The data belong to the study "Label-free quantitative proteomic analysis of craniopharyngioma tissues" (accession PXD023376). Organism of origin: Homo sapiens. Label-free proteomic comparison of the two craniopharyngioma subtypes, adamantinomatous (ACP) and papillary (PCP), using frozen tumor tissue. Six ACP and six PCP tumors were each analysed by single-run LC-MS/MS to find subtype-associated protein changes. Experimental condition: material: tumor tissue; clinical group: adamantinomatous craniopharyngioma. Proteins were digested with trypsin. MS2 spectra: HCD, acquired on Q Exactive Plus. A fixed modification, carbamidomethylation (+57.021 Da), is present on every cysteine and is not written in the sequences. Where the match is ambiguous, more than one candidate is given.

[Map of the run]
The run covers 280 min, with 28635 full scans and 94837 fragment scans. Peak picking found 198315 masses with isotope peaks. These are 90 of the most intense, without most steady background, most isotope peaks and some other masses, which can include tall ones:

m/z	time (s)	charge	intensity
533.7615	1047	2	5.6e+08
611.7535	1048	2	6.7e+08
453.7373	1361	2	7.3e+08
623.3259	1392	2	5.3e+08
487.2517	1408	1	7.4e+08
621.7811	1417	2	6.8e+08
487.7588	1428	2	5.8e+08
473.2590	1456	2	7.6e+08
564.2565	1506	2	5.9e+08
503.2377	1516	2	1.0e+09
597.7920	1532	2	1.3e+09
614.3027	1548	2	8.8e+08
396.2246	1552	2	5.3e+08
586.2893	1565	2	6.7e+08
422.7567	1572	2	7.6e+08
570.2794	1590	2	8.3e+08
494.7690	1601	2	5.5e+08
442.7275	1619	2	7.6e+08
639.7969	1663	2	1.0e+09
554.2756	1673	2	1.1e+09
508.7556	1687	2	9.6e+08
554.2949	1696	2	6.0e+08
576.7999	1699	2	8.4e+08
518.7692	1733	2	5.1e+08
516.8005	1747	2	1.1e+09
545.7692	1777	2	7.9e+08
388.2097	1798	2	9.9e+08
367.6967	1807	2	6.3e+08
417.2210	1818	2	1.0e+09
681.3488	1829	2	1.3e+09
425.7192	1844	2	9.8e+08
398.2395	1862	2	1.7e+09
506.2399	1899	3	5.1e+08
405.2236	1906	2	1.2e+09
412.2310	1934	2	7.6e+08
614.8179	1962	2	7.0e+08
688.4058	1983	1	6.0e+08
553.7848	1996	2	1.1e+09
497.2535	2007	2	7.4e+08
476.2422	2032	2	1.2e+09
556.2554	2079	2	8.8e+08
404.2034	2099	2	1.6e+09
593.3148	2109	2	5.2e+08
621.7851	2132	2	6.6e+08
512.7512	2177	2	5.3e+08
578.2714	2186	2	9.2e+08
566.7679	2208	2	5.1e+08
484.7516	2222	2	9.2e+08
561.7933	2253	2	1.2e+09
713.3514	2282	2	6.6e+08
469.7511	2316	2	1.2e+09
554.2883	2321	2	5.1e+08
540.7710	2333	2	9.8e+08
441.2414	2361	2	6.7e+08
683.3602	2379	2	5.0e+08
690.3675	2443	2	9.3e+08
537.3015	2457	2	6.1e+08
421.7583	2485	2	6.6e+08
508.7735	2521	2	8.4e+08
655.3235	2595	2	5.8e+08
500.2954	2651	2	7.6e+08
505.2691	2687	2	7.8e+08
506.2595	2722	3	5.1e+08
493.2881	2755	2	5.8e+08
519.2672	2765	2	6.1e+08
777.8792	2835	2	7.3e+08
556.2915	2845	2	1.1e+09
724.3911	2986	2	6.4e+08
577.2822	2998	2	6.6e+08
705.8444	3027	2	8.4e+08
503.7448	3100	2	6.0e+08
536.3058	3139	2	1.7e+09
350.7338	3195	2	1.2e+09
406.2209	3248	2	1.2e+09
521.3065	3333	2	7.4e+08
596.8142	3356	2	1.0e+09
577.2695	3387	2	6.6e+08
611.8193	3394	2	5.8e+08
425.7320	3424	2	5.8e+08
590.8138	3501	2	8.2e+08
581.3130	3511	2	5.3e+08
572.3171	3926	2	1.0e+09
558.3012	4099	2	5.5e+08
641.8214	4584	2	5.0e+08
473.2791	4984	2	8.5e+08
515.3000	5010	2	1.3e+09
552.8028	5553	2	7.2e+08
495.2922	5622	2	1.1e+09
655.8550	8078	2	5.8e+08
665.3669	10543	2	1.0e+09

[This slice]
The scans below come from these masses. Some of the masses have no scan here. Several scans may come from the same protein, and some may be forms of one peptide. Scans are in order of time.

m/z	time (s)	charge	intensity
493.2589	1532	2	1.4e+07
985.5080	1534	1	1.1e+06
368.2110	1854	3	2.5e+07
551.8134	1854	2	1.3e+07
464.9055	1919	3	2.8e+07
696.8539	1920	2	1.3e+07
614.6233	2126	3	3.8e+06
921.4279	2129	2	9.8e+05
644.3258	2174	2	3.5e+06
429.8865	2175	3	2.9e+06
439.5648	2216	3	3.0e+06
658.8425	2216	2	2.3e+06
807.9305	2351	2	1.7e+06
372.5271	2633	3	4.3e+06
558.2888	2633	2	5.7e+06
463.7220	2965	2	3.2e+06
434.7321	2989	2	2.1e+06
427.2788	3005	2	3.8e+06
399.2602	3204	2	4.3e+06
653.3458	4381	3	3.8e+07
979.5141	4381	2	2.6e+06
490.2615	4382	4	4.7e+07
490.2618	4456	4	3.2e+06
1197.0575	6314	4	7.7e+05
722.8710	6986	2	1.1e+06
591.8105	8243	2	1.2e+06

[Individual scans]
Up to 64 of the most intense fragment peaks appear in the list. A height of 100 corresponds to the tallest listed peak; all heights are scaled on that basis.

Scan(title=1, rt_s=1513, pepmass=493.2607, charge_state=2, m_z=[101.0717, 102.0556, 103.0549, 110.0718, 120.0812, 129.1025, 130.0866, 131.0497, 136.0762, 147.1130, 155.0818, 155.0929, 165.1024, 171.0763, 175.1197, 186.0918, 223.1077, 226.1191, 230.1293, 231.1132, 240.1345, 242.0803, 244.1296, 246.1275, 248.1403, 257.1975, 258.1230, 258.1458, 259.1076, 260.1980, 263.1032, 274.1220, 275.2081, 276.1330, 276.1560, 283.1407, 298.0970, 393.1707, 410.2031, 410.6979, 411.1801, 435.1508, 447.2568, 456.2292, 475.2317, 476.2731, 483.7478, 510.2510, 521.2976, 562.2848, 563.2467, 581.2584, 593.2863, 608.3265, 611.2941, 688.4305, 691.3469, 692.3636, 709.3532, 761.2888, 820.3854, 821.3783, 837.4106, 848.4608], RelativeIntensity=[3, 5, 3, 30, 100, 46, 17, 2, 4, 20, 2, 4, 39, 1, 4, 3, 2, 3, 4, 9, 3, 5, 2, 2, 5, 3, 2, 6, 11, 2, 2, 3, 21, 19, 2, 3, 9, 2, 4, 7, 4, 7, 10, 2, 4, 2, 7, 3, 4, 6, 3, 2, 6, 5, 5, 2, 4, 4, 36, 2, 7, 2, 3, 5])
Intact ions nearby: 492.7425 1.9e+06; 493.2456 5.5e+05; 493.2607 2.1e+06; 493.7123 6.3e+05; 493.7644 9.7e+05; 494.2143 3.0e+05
Explained peaks: y(1) +K 147.1130; y(2) +E 276.1560; y(4) +TV 476.2731; y(6) +LV 688.4305; y(7) +C 848.4608; b(2) +HC 298.0970; b(3) +L 411.1801; b(4) +V 510.2510; b(5) +T 611.2941; y(1)-H2O 129.1025; y(1)-NH3 130.0866; y(2)-H2O 258.1458; y(4)-NH3++ 230.1293; b(3)-H2O 393.1707; b(5)-H2O 593.2863; b(6)-H2O 692.3636; imm(E) 102.0556; imm(H) 110.0718
Proposed sequence: HCLVTVEK, secure, 99%
Protein: Vitamin K-dependent protein S (PROS1, P07225)

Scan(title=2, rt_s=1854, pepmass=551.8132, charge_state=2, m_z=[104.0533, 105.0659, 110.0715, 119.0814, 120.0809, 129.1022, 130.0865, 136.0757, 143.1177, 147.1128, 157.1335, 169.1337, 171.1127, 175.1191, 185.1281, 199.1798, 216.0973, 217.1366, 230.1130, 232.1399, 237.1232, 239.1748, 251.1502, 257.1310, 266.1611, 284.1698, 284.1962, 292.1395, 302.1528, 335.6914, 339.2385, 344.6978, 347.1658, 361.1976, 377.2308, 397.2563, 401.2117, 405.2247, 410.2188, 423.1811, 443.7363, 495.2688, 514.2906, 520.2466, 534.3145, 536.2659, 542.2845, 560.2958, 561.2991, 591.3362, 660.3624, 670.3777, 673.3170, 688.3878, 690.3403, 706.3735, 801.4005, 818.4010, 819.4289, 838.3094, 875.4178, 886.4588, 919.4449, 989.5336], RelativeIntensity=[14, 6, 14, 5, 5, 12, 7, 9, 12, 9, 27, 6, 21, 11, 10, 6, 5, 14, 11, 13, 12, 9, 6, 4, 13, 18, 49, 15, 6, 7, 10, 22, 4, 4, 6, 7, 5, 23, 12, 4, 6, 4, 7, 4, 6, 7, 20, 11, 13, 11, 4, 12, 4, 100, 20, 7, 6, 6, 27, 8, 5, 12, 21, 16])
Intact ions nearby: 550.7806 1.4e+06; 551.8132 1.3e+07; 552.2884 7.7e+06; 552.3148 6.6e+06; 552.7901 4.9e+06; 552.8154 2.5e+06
Explained peaks: y(1) +K 147.1128; y(2) +H 284.1698; y(3) +I 397.2563; y(4) +H 534.3145; y(5) +G 591.3362; y(6) +P 688.3878; y(6)++ 344.6978; y(7) +M 819.4289; y(7)++ 410.2188; y(9) +GI 989.5336; y(9)++ 495.2688; b(2) +IG 171.1127; b(3) +I 284.1962; b(7) 706.3735; y(1)-H2O 129.1022; y(1)-NH3 130.0865; y(2)-H2O 266.1611; a(2) 143.1177; internal-HI 251.1502; internal-PGH 292.1395; internal-GIM 302.1528; internal-PGHI 405.2247; internal-MPGH 423.1811; internal-PGHIH 542.2845; imm(M) 104.0533; imm(H) 110.0715
Proposed sequence: IGIMPGHIHK, secure, 99%
Protein: Succinate--CoA ligase [ADP/GDP-forming] subunit alpha, mitochondrial (SUCLG1, P53597)

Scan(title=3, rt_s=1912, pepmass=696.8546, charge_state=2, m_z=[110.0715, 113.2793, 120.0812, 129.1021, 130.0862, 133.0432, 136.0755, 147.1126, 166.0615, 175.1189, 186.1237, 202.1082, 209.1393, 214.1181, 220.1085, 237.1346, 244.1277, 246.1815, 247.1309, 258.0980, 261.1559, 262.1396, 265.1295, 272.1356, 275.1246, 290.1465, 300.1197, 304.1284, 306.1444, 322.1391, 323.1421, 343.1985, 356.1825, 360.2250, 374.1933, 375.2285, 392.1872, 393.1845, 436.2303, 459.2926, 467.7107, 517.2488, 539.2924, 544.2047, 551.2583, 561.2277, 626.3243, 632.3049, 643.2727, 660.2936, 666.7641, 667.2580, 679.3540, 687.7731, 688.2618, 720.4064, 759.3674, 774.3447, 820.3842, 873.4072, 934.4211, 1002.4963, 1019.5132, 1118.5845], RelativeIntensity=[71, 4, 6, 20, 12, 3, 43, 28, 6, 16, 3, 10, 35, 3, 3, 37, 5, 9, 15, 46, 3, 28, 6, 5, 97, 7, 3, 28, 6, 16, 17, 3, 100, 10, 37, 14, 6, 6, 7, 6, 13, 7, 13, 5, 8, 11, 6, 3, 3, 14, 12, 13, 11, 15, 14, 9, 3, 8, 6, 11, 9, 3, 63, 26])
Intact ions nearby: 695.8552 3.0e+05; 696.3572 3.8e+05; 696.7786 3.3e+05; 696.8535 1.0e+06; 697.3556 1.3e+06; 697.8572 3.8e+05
Explained peaks: y(1) +K 147.1126; y(2) +V 246.1815; y(3) +N 360.2250; y(4) +V 459.2926; y(6) +FN 720.4064; y(9) +PSD 1019.5132; y(10) +V 1118.5845; b(2) +HH 275.1246; b(3) +V 374.1933; b(7) 820.3842; b(8) +N 934.4211; b(8)++ 467.7107; b(9)++ +V 517.2488; y(1)-H2O 129.1021; y(1)-NH3 130.0862; y(3)-NH3 343.1985; y(9)-NH3 1002.4963; b(3)-H2O 356.1825; a(2) 247.1309; internal-NV-CO 186.1237; internal-HV-CO 209.1393; internal-NV 214.1181; internal-HV 237.1346; internal-PSD 300.1197; internal-PSDFN 561.2277; imm(H) 110.0715; imm(F) 120.0812
Proposed sequence: HHVPSDFNVNVK, secure, 99%
Protein: Keratin, type I cytoskeletal 23 (KRT23, Q9C075) (or a close relative)

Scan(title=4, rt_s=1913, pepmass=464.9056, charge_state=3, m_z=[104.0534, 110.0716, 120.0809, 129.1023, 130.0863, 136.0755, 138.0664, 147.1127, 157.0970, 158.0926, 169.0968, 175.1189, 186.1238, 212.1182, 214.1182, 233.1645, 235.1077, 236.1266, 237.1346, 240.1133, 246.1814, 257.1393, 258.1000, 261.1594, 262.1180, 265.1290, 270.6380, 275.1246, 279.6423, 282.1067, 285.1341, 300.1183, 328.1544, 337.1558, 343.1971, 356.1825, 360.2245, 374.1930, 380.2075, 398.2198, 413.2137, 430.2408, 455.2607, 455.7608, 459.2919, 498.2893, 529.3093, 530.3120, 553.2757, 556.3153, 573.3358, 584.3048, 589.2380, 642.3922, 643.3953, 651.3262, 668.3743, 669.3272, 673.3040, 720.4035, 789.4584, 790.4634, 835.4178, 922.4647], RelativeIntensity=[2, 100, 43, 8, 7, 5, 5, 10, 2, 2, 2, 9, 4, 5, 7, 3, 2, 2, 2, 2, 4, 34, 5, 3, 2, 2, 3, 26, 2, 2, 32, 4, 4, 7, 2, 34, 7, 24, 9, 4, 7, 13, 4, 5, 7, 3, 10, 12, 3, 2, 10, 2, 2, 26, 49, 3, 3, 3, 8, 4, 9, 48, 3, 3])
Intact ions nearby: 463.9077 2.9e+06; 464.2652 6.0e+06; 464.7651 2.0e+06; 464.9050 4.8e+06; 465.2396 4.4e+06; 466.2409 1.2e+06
The same neutral mass as scan 3, in a different charge state and at about the same time. Recurring here: that scan's b(2), b(3), y(1), y(2), y(3), y(4) and y(6).
Explained peaks: y(1) +K 147.1127; y(2) +V 246.1814; y(3) +N 360.2245; y(4) +V 459.2919; y(5) +N 573.3358; y(6) +F 720.4035; y(8) +SD 922.4647; b(2) +HH 275.1246; b(2)++ 138.0664; b(3) +V 374.1930; b(4)++ +P 236.1266; b(5)++ +S 279.6423; b(6) +D 673.3040; b(6)++ 337.1558; y(1)-H2O 129.1023; y(1)-NH3 130.0863; y(3)-NH3 343.1971; b(3)-H2O 356.1825; b(5)-H2O++ 270.6380; b(6)-H2O++ 328.1544; internal-NV-CO 186.1238; internal-NV 214.1182; internal-HV 237.1346; internal-FN 262.1180; internal-PSD-H2O 282.1067; internal-PSD 300.1183; imm(H) 110.0716; imm(F) 120.0809
Proposed sequence: HHVPSDFNVNVK, secure, 99%
Protein: Keratin, type I cytoskeletal 23 (KRT23, Q9C075) (or a close relative)

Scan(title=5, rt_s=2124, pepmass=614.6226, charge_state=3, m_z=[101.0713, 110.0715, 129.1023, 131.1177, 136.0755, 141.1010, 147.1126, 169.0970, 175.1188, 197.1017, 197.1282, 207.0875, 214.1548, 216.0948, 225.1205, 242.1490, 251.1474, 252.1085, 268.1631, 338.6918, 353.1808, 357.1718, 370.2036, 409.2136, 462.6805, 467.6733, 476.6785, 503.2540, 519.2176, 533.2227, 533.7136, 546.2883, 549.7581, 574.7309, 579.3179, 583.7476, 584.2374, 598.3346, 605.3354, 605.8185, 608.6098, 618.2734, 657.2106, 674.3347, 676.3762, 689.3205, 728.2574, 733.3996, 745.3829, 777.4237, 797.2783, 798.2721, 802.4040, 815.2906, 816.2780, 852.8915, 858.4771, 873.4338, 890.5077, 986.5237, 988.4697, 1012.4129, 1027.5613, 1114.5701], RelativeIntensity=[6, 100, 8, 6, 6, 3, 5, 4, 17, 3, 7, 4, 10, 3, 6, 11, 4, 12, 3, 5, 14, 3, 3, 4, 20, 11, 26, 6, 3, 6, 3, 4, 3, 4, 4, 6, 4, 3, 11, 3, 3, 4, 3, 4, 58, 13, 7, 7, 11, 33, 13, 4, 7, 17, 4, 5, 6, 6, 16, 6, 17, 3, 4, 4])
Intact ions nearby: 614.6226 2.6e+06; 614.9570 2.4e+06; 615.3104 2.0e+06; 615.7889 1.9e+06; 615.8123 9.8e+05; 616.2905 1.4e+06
Explained peaks: y(1) +R 175.1188; y(3) +YA 409.2136; y(5) +AV 579.3179; y(6) +P 676.3762; y(6)++ 338.6918; y(7) +T 777.4237; y(8) +L 890.5077; y(9) +H 1027.5613; y(15)++ 852.8915; b(2) +HN 252.1085; b(6) 728.2574; b(7) +S 815.2906; b(8)++ +H 476.6785; b(9)++ +L 533.2227; b(10)++ +T 583.7476; b(7)-H2O 797.2783; b(7)-NH3 798.2721; b(8)-H2O++ 467.6733; internal-PA-CO 141.1010; internal-PA 169.0970; internal-HL 251.1474; internal-PAV 268.1631; imm(H) 110.0715; imm(Y) 136.0755
Proposed sequence: HNNCMASHLTPAVYAR, secure, 99%
Protein: Creatine kinase U-type, mitochondrial (CKMT1A, P12532)

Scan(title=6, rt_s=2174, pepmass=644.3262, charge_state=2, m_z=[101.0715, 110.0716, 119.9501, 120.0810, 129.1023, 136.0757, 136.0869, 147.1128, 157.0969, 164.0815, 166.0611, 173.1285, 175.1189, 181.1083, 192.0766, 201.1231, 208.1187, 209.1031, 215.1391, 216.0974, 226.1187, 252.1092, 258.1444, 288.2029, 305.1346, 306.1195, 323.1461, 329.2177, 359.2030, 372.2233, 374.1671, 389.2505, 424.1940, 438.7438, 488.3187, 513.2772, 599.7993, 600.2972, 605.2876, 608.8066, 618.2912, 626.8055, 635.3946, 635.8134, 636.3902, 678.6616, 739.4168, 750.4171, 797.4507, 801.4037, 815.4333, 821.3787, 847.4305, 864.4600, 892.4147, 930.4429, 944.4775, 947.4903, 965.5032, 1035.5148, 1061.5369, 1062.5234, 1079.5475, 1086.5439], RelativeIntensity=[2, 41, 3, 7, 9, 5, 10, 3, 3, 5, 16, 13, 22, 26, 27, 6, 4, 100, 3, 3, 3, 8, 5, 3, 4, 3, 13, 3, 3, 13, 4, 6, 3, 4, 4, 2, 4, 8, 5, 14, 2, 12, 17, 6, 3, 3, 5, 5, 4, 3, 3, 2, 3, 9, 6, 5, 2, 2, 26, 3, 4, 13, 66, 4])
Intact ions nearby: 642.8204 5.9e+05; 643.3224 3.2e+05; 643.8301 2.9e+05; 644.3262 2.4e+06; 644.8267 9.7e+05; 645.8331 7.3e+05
Explained peaks: y(1) +R 175.1189; y(2) +L 288.2029; y(3) +T 389.2505; y(4) +V 488.3187; y(6) +DF 750.4171; y(7) +N 864.4600; y(8) +T 965.5032; y(9) +N 1079.5475; y(10)++ +H 608.8066; b(2) +AH 209.1031; b(3) +N 323.1461; b(4) +T 424.1940; y(3)-NH3 372.2233; y(7)-NH3 847.4305; y(8)-H2O 947.4903; y(9)-H2O 1061.5369; y(9)-NH3 1062.5234; y(10)-H2O++ 599.7993; y(10)-NH3++ 600.2972; b(3)-H2O 305.1346; b(3)-NH3 306.1195; a(2) 181.1083; parent-NH3++ 635.8134; internal-VT-CO 173.1285; internal-VT 201.1231; internal-TL 215.1391; internal-NT 216.0974; internal-HN 252.1092; imm(H) 110.0716; imm(F) 120.0810
Proposed sequence: AHNTNDFVTLR, secure, 99%
Protein: Sortilin-related receptor (SORL1, Q92673)

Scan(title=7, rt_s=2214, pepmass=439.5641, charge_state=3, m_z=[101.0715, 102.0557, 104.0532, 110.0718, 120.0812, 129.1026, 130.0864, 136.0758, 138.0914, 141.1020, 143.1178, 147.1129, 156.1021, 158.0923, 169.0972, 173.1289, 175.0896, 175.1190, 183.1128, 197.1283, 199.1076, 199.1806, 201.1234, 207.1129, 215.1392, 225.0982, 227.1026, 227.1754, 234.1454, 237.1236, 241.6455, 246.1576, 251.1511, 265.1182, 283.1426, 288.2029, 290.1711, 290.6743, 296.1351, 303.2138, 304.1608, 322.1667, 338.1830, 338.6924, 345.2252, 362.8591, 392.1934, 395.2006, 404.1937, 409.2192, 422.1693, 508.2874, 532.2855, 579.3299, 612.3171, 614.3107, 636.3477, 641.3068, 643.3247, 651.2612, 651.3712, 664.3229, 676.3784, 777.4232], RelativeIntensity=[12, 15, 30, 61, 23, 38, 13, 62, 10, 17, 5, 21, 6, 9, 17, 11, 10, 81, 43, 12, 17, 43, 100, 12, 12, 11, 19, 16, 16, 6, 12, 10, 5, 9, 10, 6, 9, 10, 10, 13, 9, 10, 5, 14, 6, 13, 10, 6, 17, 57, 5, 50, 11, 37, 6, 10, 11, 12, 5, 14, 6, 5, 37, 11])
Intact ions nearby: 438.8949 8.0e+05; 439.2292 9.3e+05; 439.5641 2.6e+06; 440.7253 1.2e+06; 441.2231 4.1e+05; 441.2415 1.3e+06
Compared with scan 5, this peptide measures about 525.18 Da lighter. Shared peaks include scan 5's y(1), y(3), y(5), y(6), y(6)++ and y(7).
Explained peaks: y(1) +R 175.1190; y(2) +A 246.1576; y(3) +Y 409.2192; y(4) +V 508.2874; y(5) +A 579.3299; y(6) +P 676.3784; y(6)++ 338.6924; y(7) +T 777.4232; b(6) 641.3068; y(1)-NH3 158.0923; y(3)-NH3 392.1934; a(2) 175.0896; internal-PA-CO 141.1020; internal-PA 169.0972; internal-LT-H2O 197.1283; internal-TP 199.1076; internal-LT 215.1392; internal-SH 225.0982; internal-HL 251.1511; internal-ASH 296.1351; internal-SHL 338.1830; imm(M) 104.0532; imm(H) 110.0718; imm(Y) 136.0758
Proposed sequence: MASHLTPAVYAR, secure, 99%
Protein: Creatine kinase U-type, mitochondrial (CKMT1A, P12532)

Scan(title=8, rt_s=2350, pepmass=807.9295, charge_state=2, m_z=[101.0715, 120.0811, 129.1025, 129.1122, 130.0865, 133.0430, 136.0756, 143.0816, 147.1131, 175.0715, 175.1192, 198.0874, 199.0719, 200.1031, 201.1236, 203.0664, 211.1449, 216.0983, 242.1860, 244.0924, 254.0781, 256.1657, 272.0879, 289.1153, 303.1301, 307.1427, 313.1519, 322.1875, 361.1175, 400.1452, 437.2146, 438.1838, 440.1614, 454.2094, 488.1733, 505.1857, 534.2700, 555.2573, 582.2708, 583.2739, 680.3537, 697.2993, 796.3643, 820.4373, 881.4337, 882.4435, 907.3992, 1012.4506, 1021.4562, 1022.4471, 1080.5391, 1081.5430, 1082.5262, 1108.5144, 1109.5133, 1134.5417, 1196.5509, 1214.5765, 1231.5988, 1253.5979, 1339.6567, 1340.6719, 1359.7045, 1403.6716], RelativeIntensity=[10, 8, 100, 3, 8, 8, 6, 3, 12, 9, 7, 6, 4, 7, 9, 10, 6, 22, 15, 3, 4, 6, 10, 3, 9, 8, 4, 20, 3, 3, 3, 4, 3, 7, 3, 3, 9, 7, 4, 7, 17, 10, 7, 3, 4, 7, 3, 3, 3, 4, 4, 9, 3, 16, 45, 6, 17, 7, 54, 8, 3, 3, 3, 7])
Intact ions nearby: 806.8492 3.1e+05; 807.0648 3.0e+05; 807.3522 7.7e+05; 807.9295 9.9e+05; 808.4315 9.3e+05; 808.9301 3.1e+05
Explained peaks: y(1) +K 147.1131; y(4) +CLN 534.2700; y(8) 1021.4562; y(9) +L 1134.5417; y(10) +P 1231.5988; y(11) +K 1359.7045; y(11)++ 680.3537; b(2) +AA 143.0816; b(3) +I 256.1657; y(1)-H2O 129.1025; y(1)-NH3 130.0865; y(10)-NH3 1214.5765; imm(Q) 101.0715; imm(C(cam)) 133.0430
Proposed sequence: AAIKPLEQTECLNK, secure, 99%
Protein: Nesprin-2 (SYNE2, Q8WXH0)
Probable second peptide in the scan: DSSQSPSQVDQFCK [z=2] - b(2) 203.0664; y(2) 307.1427; y(3) 454.2094; b(5) 505.1857; y(4) 582.2708; y(5) 697.2993; y(6) 796.3643; y(9) 1108.5144

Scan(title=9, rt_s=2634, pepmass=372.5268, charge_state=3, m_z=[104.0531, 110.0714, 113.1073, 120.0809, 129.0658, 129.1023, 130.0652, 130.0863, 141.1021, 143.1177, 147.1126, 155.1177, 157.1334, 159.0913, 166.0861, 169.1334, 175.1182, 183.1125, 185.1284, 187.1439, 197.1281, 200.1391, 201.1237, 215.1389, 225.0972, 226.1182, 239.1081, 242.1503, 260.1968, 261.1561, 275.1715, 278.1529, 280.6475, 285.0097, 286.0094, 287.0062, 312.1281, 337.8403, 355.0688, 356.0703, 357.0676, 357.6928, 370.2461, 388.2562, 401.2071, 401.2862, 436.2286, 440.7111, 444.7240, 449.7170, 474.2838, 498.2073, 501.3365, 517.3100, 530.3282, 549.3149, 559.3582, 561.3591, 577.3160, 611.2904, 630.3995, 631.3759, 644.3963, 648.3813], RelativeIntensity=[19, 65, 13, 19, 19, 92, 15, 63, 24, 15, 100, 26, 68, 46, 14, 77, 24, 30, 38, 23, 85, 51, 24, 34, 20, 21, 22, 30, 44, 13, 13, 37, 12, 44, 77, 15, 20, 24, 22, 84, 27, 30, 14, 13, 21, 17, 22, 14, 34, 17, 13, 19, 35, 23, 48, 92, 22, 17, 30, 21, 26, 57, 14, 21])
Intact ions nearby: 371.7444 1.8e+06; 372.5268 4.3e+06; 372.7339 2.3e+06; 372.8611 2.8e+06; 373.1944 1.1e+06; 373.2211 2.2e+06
Explained peaks: y(1) +K 147.1126; y(2) +M 278.1529; y(4) +WL 577.3160; y(5)++ +H 357.6928; y(6)++ +S 401.2071; y(7)++ +S 444.7240; y(1)-H2O 129.1023; y(1)-NH3 130.0863; y(4)-NH3++ 280.6475; a(2) 200.1391; internal-SSH 312.1281; internal-SSHW 498.2073; imm(M) 104.0531; imm(H) 110.0714; imm(W) 159.0913
Proposed sequence: NLSSHWLMK, secure, 99%
Protein: Thymocyte nuclear protein 1 (THYN1, Q9P016)

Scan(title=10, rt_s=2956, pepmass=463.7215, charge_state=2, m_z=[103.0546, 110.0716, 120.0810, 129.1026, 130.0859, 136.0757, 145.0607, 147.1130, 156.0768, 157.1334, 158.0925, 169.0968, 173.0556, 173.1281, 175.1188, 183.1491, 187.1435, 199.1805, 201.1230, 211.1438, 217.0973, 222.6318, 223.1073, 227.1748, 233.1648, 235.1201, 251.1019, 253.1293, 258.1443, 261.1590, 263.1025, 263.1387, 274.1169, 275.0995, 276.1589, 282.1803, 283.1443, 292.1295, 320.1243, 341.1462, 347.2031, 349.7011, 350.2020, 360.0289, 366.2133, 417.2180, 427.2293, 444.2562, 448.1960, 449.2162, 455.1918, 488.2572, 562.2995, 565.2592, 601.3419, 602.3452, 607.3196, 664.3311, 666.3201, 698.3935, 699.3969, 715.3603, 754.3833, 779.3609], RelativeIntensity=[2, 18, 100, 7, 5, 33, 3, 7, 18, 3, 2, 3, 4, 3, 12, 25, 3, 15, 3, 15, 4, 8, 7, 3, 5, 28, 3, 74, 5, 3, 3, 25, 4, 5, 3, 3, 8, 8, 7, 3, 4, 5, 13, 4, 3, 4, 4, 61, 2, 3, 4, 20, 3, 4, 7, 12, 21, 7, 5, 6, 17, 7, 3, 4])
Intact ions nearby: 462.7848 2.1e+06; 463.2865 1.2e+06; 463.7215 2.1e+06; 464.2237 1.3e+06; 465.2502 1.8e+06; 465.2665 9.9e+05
Explained peaks: y(1) +K 147.1130; y(2) +E 276.1589; y(5) +SAM 565.2592; y(6) +V 664.3311; y(7) +D 779.3609; b(2) +FD 263.1025; y(1)-H2O 129.1026; y(1)-NH3 130.0859; y(2)-H2O 258.1443; imm(F) 120.0810
Proposed sequence: FDVSAMEK, probable, 90%
Protein: Transforming growth factor beta-2 proprotein (TGFB2, P61812)

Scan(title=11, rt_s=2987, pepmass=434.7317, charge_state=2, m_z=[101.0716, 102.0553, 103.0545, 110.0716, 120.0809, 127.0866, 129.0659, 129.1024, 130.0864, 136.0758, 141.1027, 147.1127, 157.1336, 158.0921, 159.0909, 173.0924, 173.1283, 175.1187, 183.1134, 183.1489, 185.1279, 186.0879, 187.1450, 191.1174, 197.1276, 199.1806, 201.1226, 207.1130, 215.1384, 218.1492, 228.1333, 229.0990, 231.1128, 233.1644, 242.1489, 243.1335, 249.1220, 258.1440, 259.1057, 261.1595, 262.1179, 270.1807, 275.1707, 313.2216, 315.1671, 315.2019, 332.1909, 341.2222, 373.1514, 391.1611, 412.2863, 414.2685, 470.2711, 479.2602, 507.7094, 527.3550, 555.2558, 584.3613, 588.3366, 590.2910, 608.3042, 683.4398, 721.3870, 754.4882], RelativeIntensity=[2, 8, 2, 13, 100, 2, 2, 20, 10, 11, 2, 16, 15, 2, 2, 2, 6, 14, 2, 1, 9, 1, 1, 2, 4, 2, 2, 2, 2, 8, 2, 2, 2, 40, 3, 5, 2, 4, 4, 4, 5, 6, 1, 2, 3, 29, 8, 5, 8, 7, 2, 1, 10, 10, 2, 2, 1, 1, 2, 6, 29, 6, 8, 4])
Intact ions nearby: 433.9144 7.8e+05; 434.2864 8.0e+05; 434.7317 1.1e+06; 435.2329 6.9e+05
Explained peaks: y(1) +K 147.1127; y(2) +A 218.1492; y(3) +N 332.1909; y(4) +F 479.2602; y(5) +E 608.3042; y(6) +I 721.3870; b(2) +FI 261.1595; y(1)-H2O 129.1024; y(1)-NH3 130.0864; y(2)-NH3 201.1226; y(3)-NH3 315.1671; y(5)-H2O 590.2910; a(2) 233.1644; internal-NA-CO 158.0921; internal-NA 186.0879; internal-IE-CO 215.1384; internal-IE 243.1335; internal-FN 262.1179; internal-EFN-H2O 373.1514; internal-EFN 391.1611; imm(E) 102.0553; imm(F) 120.0809
Proposed sequence: FIEFNAK, secure, 99%
Protein: Nesprin-2 (SYNE2, Q8WXH0)

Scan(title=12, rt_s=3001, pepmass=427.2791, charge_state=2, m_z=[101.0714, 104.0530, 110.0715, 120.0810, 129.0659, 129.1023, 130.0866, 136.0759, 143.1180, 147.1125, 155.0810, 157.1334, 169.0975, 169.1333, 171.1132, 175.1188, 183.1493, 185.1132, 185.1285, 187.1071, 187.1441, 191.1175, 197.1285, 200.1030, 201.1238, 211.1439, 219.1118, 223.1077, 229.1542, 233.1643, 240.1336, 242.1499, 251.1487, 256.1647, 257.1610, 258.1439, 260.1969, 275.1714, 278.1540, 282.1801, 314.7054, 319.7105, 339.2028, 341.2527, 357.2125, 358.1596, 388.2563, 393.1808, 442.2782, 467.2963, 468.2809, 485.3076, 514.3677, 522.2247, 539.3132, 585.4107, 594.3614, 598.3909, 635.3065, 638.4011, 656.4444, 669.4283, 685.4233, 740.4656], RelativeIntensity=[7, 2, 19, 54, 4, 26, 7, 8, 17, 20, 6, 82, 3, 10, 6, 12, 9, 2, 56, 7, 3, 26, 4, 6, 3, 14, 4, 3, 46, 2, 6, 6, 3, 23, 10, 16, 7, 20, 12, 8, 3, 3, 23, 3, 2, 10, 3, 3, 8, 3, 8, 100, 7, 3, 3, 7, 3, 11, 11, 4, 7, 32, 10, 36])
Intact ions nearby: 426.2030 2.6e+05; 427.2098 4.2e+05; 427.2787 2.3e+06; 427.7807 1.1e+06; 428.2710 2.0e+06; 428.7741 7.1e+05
Explained peaks: y(1) +K 147.1125; y(2) +Q 275.1714; y(3) +L 388.2563; y(4) +P 485.3076; y(5) +I 598.3909; y(6) +A 669.4283; y(7) +A 740.4656; b(2) +LA 185.1285; b(3) +A 256.1647; y(1)-H2O 129.1023; y(1)-NH3 130.0866; y(2)-H2O 257.1610; y(2)-NH3 258.1439; y(4)-H2O 467.2963; y(4)-NH3 468.2809; a(2) 157.1334; internal-IP-CO 183.1493; internal-IP 211.1439; internal-LQ 242.1499; internal-AIP 282.1801; internal-PLQ 339.2028; imm(Q) 101.0714
Proposed sequence: LAAIPLQK, secure, 99%
Protein: Grainyhead-like protein 2 homolog (GRHL2, Q6ISB3)
Probable second peptide in the scan: AGAAAILIR [z=2] - b(2) 129.0659; y(1) 175.1188; b(3) 200.1030; y(4) 514.3677; y(5) 585.4107; y(6) 656.4444

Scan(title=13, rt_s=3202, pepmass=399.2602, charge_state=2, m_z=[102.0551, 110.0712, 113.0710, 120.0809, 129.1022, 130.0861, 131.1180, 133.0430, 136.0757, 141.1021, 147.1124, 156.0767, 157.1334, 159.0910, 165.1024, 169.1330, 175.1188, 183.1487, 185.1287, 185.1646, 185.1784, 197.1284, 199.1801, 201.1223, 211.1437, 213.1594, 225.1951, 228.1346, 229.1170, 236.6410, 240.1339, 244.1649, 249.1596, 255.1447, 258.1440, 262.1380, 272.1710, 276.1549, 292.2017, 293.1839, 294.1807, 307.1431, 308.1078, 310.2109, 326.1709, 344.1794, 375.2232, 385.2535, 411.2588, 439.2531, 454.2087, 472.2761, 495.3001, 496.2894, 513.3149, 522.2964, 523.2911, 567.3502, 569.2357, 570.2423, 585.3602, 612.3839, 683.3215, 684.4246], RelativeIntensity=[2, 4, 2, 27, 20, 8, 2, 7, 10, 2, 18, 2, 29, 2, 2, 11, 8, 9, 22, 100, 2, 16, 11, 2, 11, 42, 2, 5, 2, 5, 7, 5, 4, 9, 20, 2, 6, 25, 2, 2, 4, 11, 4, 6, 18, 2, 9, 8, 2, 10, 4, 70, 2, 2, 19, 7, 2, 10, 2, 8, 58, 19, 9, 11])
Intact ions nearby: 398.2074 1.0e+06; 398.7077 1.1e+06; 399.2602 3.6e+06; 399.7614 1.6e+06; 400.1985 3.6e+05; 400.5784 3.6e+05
Explained peaks: y(1) +K 147.1124; y(2) +E 276.1549; y(3) +V 375.2232; y(4) +P 472.2761; y(4)++ 236.6410; y(5) +L 585.3602; y(5)++ 293.1839; y(6) +V 684.4246; b(2) +LV 213.1594; y(1)-H2O 129.1022; y(1)-NH3 130.0861; y(2)-H2O 258.1440; y(5)-H2O 567.3502; a(2) 185.1646; internal-PV-CO 169.1330; internal-LP-CO 183.1487; internal-PV 197.1284; internal-VE-CO 201.1223; internal-LP 211.1437; internal-VE 229.1170; internal-VLP 310.2109; internal-PVE 326.1709; internal-LPVE 439.2531; imm(E) 102.0551
Proposed sequence: LVLPVEK, secure, 99%
Protein: Nesprin-2 (SYNE2, Q8WXH0)

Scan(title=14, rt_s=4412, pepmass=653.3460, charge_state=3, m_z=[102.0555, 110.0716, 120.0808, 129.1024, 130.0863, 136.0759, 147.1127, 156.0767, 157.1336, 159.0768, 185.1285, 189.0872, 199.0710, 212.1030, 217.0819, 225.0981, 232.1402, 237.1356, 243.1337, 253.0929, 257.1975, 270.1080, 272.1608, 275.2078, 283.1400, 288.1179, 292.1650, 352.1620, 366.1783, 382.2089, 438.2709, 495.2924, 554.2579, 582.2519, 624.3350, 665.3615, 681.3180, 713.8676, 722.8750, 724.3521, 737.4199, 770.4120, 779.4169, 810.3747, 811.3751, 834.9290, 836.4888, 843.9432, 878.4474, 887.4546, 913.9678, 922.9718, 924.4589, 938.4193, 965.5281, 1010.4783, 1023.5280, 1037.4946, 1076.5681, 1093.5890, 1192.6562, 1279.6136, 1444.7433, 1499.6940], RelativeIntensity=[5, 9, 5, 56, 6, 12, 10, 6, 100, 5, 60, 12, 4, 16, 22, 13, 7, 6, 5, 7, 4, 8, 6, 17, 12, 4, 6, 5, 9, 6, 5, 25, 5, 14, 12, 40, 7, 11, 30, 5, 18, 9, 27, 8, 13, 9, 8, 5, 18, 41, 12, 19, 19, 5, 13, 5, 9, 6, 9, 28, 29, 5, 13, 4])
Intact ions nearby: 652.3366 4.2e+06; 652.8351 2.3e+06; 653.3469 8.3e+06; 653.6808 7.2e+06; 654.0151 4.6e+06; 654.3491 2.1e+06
Explained peaks: y(1) +K 147.1127; y(2) +K 275.2078; y(3) +Y 438.2709; y(4) +G 495.2924; y(5) +E 624.3350; y(6) +L 737.4199; y(7) +V 836.4888; y(8) +E 965.5281; y(9) +Q 1093.5890; y(10) +V 1192.6562; y(11)++ +H 665.3615; y(12) +D 1444.7433; y(12)++ 722.8750; y(13)++ +L 779.4169; y(14)++ +E 843.9432; y(15)++ +S 887.4546; y(16)++ +A 922.9718; b(2) +LA 185.1285; b(3) +S 272.1608; y(1)-H2O 129.1024; y(1)-NH3 130.0863; y(2)-H2O 257.1975; y(9)-NH3 1076.5681; y(12)-H2O++ 713.8676; y(13)-H2O++ 770.4120; y(14)-H2O++ 834.9290; y(15)-H2O++ 878.4474; y(16)-H2O++ 913.9678; a(2) 157.1336; internal-AS 159.0768; internal-SE-CO 189.0872; internal-SE-H2O 199.0710; internal-SE 217.0819; internal-DH-CO 225.0981; internal-HV 237.1356; internal-EL 243.1337; internal-DH 253.0929; internal-ASE-H2O 270.1080; internal-ASE 288.1179; internal-YK 292.1650; internal-DHV 352.1620; internal-LDH 366.1783; imm(E) 102.0555; imm(H) 110.0716; imm(Y) 136.0759
Proposed sequence: LASELDHVQEVLEGYKK, secure, 99%

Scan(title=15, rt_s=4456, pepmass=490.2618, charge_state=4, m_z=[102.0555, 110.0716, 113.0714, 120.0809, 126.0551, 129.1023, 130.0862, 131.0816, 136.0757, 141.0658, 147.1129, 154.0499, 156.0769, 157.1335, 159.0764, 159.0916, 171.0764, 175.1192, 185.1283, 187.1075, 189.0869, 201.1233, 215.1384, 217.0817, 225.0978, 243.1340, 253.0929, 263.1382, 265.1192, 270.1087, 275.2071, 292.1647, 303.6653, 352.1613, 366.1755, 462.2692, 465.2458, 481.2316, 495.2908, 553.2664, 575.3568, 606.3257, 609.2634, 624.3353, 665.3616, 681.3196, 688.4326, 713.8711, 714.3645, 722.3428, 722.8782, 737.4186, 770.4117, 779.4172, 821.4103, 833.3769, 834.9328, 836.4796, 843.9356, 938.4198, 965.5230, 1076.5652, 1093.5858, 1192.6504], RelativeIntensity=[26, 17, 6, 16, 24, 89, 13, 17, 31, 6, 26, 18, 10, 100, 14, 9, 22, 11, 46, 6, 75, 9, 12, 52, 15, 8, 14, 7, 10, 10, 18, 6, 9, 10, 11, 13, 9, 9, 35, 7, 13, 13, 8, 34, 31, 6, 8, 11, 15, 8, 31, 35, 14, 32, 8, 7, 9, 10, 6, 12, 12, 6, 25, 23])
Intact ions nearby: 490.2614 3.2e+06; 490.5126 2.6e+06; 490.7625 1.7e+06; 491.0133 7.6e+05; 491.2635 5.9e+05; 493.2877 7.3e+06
Same neutral mass as scan 14, at another charge. Shared peaks include that scan's y(7), y(8), y(9), y(10), y(11)++, y(12)++, y(13)++ and y(14)++.
Explained peaks: y(1) +K 147.1129; y(2) +K 275.2071; y(4) +GY 495.2908; y(5) +E 624.3353; y(6) +L 737.4186; y(7) +V 836.4796; y(8) +E 965.5230; y(9) +Q 1093.5858; y(10) +V 1192.6504; y(11)++ +H 665.3616; y(12)++ +D 722.8782; y(13)++ +L 779.4172; y(14)++ +E 843.9356; b(2) +LA 185.1283; y(1)-H2O 129.1023; y(1)-NH3 130.0862; y(5)-H2O 606.3257; y(5)-H2O++ 303.6653; y(9)-NH3 1076.5652; y(12)-H2O++ 713.8711; y(12)-NH3++ 714.3645; y(13)-H2O++ 770.4117; y(14)-H2O++ 834.9328; b(10)-NH3++ 553.2664; a(2) 157.1335; internal-AS-CO 131.0816; internal-AS-H2O 141.0658; internal-AS 159.0764; internal-SE-CO 189.0869; internal-EL-CO 215.1384; internal-SE 217.0817; internal-DH-CO 225.0978; internal-EL 243.1340; internal-DH 253.0929; internal-YK 292.1647; internal-DHV 352.1613; internal-LDH 366.1755; internal-LDHV 465.2458; imm(E) 102.0555; imm(H) 110.0716; imm(Y) 136.0757
Proposed sequence: LASELDHVQEVLEGYKK, secure, 99%

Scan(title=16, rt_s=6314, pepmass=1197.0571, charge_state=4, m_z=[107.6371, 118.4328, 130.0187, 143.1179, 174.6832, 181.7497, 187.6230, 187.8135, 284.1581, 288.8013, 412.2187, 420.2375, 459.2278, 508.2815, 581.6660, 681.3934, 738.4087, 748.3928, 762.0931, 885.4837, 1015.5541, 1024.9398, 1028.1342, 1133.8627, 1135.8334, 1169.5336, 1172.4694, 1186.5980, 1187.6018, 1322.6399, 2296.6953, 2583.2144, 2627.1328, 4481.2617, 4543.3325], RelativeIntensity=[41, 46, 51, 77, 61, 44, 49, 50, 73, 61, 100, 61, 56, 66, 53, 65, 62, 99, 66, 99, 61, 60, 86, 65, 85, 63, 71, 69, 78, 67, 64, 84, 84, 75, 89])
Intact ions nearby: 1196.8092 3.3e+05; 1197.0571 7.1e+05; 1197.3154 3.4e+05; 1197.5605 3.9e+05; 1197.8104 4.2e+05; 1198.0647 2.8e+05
Explained peaks: -
Proposed sequence: no confident match

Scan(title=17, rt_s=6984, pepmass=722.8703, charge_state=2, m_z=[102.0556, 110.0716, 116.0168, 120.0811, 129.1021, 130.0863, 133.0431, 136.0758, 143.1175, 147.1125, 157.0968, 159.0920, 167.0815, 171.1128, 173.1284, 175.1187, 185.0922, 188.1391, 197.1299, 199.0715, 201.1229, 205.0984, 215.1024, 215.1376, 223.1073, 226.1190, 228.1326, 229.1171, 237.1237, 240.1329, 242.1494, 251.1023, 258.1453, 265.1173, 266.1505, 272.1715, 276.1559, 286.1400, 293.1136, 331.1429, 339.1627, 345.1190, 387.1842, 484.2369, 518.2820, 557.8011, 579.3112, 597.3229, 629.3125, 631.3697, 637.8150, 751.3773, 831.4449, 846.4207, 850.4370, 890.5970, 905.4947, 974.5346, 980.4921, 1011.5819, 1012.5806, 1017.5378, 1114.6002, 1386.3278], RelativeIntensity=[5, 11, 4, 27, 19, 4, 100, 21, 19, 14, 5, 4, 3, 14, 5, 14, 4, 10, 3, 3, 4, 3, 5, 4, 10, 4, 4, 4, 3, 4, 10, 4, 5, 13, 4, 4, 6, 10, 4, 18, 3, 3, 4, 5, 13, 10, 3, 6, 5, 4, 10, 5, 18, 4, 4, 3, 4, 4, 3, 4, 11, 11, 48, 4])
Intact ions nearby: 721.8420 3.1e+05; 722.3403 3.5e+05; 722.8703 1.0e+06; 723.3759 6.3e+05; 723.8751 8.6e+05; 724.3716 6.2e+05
Explained peaks: y(1) +K 147.1125; y(2) +E 276.1559; y(4) +IE 518.2820; y(5) +I 631.3697; y(7) +AE 831.4449; y(9) +SV 1017.5378; y(10) +P 1114.6002; y(10)++ 557.8011; y(11)++ +C 637.8150; b(2) +GL 171.1128; b(3) +C 331.1429; y(1)-H2O 129.1021; y(1)-NH3 130.0863; y(2)-H2O 258.1453; y(3)-H2O 387.1842; y(11)-NH3++ 629.3125; a(2) 143.1175; internal-PSVAE 484.2369; internal-PSVAEI 597.3229; imm(E) 102.0556; imm(C(cam)) 133.0431
Proposed sequence: GLCPSVAEIIEEK, secure, 99%
Protein: Nesprin-2 (SYNE2, Q8WXH0)

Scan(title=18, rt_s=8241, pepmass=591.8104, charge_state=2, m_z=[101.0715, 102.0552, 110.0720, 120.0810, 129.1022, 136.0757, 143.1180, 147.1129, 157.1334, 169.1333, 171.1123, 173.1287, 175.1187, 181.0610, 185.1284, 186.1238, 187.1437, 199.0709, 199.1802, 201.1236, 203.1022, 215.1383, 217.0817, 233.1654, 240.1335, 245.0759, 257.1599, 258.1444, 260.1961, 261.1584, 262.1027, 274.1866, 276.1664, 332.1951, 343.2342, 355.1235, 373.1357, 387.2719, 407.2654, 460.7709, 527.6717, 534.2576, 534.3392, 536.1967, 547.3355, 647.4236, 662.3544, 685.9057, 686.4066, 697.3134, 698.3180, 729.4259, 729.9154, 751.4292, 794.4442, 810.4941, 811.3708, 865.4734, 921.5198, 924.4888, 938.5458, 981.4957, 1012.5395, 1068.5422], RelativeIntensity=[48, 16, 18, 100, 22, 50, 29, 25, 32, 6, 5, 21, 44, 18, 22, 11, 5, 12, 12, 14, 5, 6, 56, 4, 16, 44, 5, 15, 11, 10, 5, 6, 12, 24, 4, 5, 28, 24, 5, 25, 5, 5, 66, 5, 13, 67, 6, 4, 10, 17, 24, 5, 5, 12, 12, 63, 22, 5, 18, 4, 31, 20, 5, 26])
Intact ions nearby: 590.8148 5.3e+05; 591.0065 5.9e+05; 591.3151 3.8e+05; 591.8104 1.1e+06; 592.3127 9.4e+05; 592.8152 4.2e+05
Explained peaks: y(1) +R 175.1187; y(2) +V 274.1866; y(3) +L 387.2719; y(4) +F 534.3392; y(5) +L 647.4236; y(6) +Y 810.4941; y(7) +Q 938.5458; b(2) +DE 245.0759; b(3) +Q 373.1357; b(4) +Y 536.1967; y(2)-NH3 257.1599; y(7)-NH3 921.5198; b(3)-H2O 355.1235; a(2) 217.0817; internal-LF-CO 233.1654; internal-LF 261.1584; internal-EQYL 534.2576; imm(Q) 101.0715; imm(E) 102.0552; imm(F) 120.0810; imm(Y) 136.0757
Proposed sequence: DEQYLFLVR, secure, 99%
Protein: Sortilin-related receptor (SORL1, Q92673)

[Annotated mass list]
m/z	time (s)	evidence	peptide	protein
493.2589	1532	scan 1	HCLVTVEK	PROS1
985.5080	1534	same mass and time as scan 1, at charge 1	HCLVTVEK	PROS1
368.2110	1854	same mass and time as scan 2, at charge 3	IGIMPGHIHK	SUCLG1
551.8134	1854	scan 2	IGIMPGHIHK	SUCLG1
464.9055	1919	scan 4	HHVPSDFNVNVK	KRT23 (or a close relative)
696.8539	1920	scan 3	HHVPSDFNVNVK	KRT23 (or a close relative)
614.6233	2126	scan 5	HNNCMASHLTPAVYAR	CKMT1A
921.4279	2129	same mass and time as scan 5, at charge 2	HNNCMASHLTPAVYAR	CKMT1A
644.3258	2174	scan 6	AHNTNDFVTLR	SORL1
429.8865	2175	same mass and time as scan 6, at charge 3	AHNTNDFVTLR	SORL1
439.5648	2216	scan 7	MASHLTPAVYAR	CKMT1A
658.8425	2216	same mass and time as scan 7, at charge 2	MASHLTPAVYAR	CKMT1A
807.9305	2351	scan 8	AAIKPLEQTECLNK	SYNE2
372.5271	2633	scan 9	NLSSHWLMK	THYN1
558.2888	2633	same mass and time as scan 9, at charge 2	NLSSHWLMK	THYN1
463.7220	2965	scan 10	FDVSAMEK	TGFB2
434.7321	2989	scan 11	FIEFNAK	SYNE2
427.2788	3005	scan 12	LAAIPLQK	GRHL2
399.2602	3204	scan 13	LVLPVEK	SYNE2
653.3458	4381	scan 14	LASELDHVQEVLEGYKK	-
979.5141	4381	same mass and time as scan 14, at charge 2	LASELDHVQEVLEGYKK	-
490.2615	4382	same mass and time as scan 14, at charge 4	LASELDHVQEVLEGYKK	-
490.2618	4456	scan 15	LASELDHVQEVLEGYKK	-
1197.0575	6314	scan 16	unknown	-
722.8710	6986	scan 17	GLCPSVAEIIEEK	SYNE2
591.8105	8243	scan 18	DEQYLFLVR	SORL1

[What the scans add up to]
- Scans 5 and 7: 2 peptides of Creatine kinase U-type, mitochondrial (CKMT1A, P12532). These scans cover residues 59-74 of its 417 residues.
- Scans 6 and 18: 2 peptides of Sortilin-related receptor (SORL1, Q92673). These scans cover residues 1635-1645 and 1902-1910 of its 2214 residues.
- Scans 8, 11, 13 and 17: 4 peptides of Nesprin-2 (SYNE2, Q8WXH0). These scans cover residues 1223-1229, 2470-2483, 4401-4407 and 5346-5358 of its 6885 residues.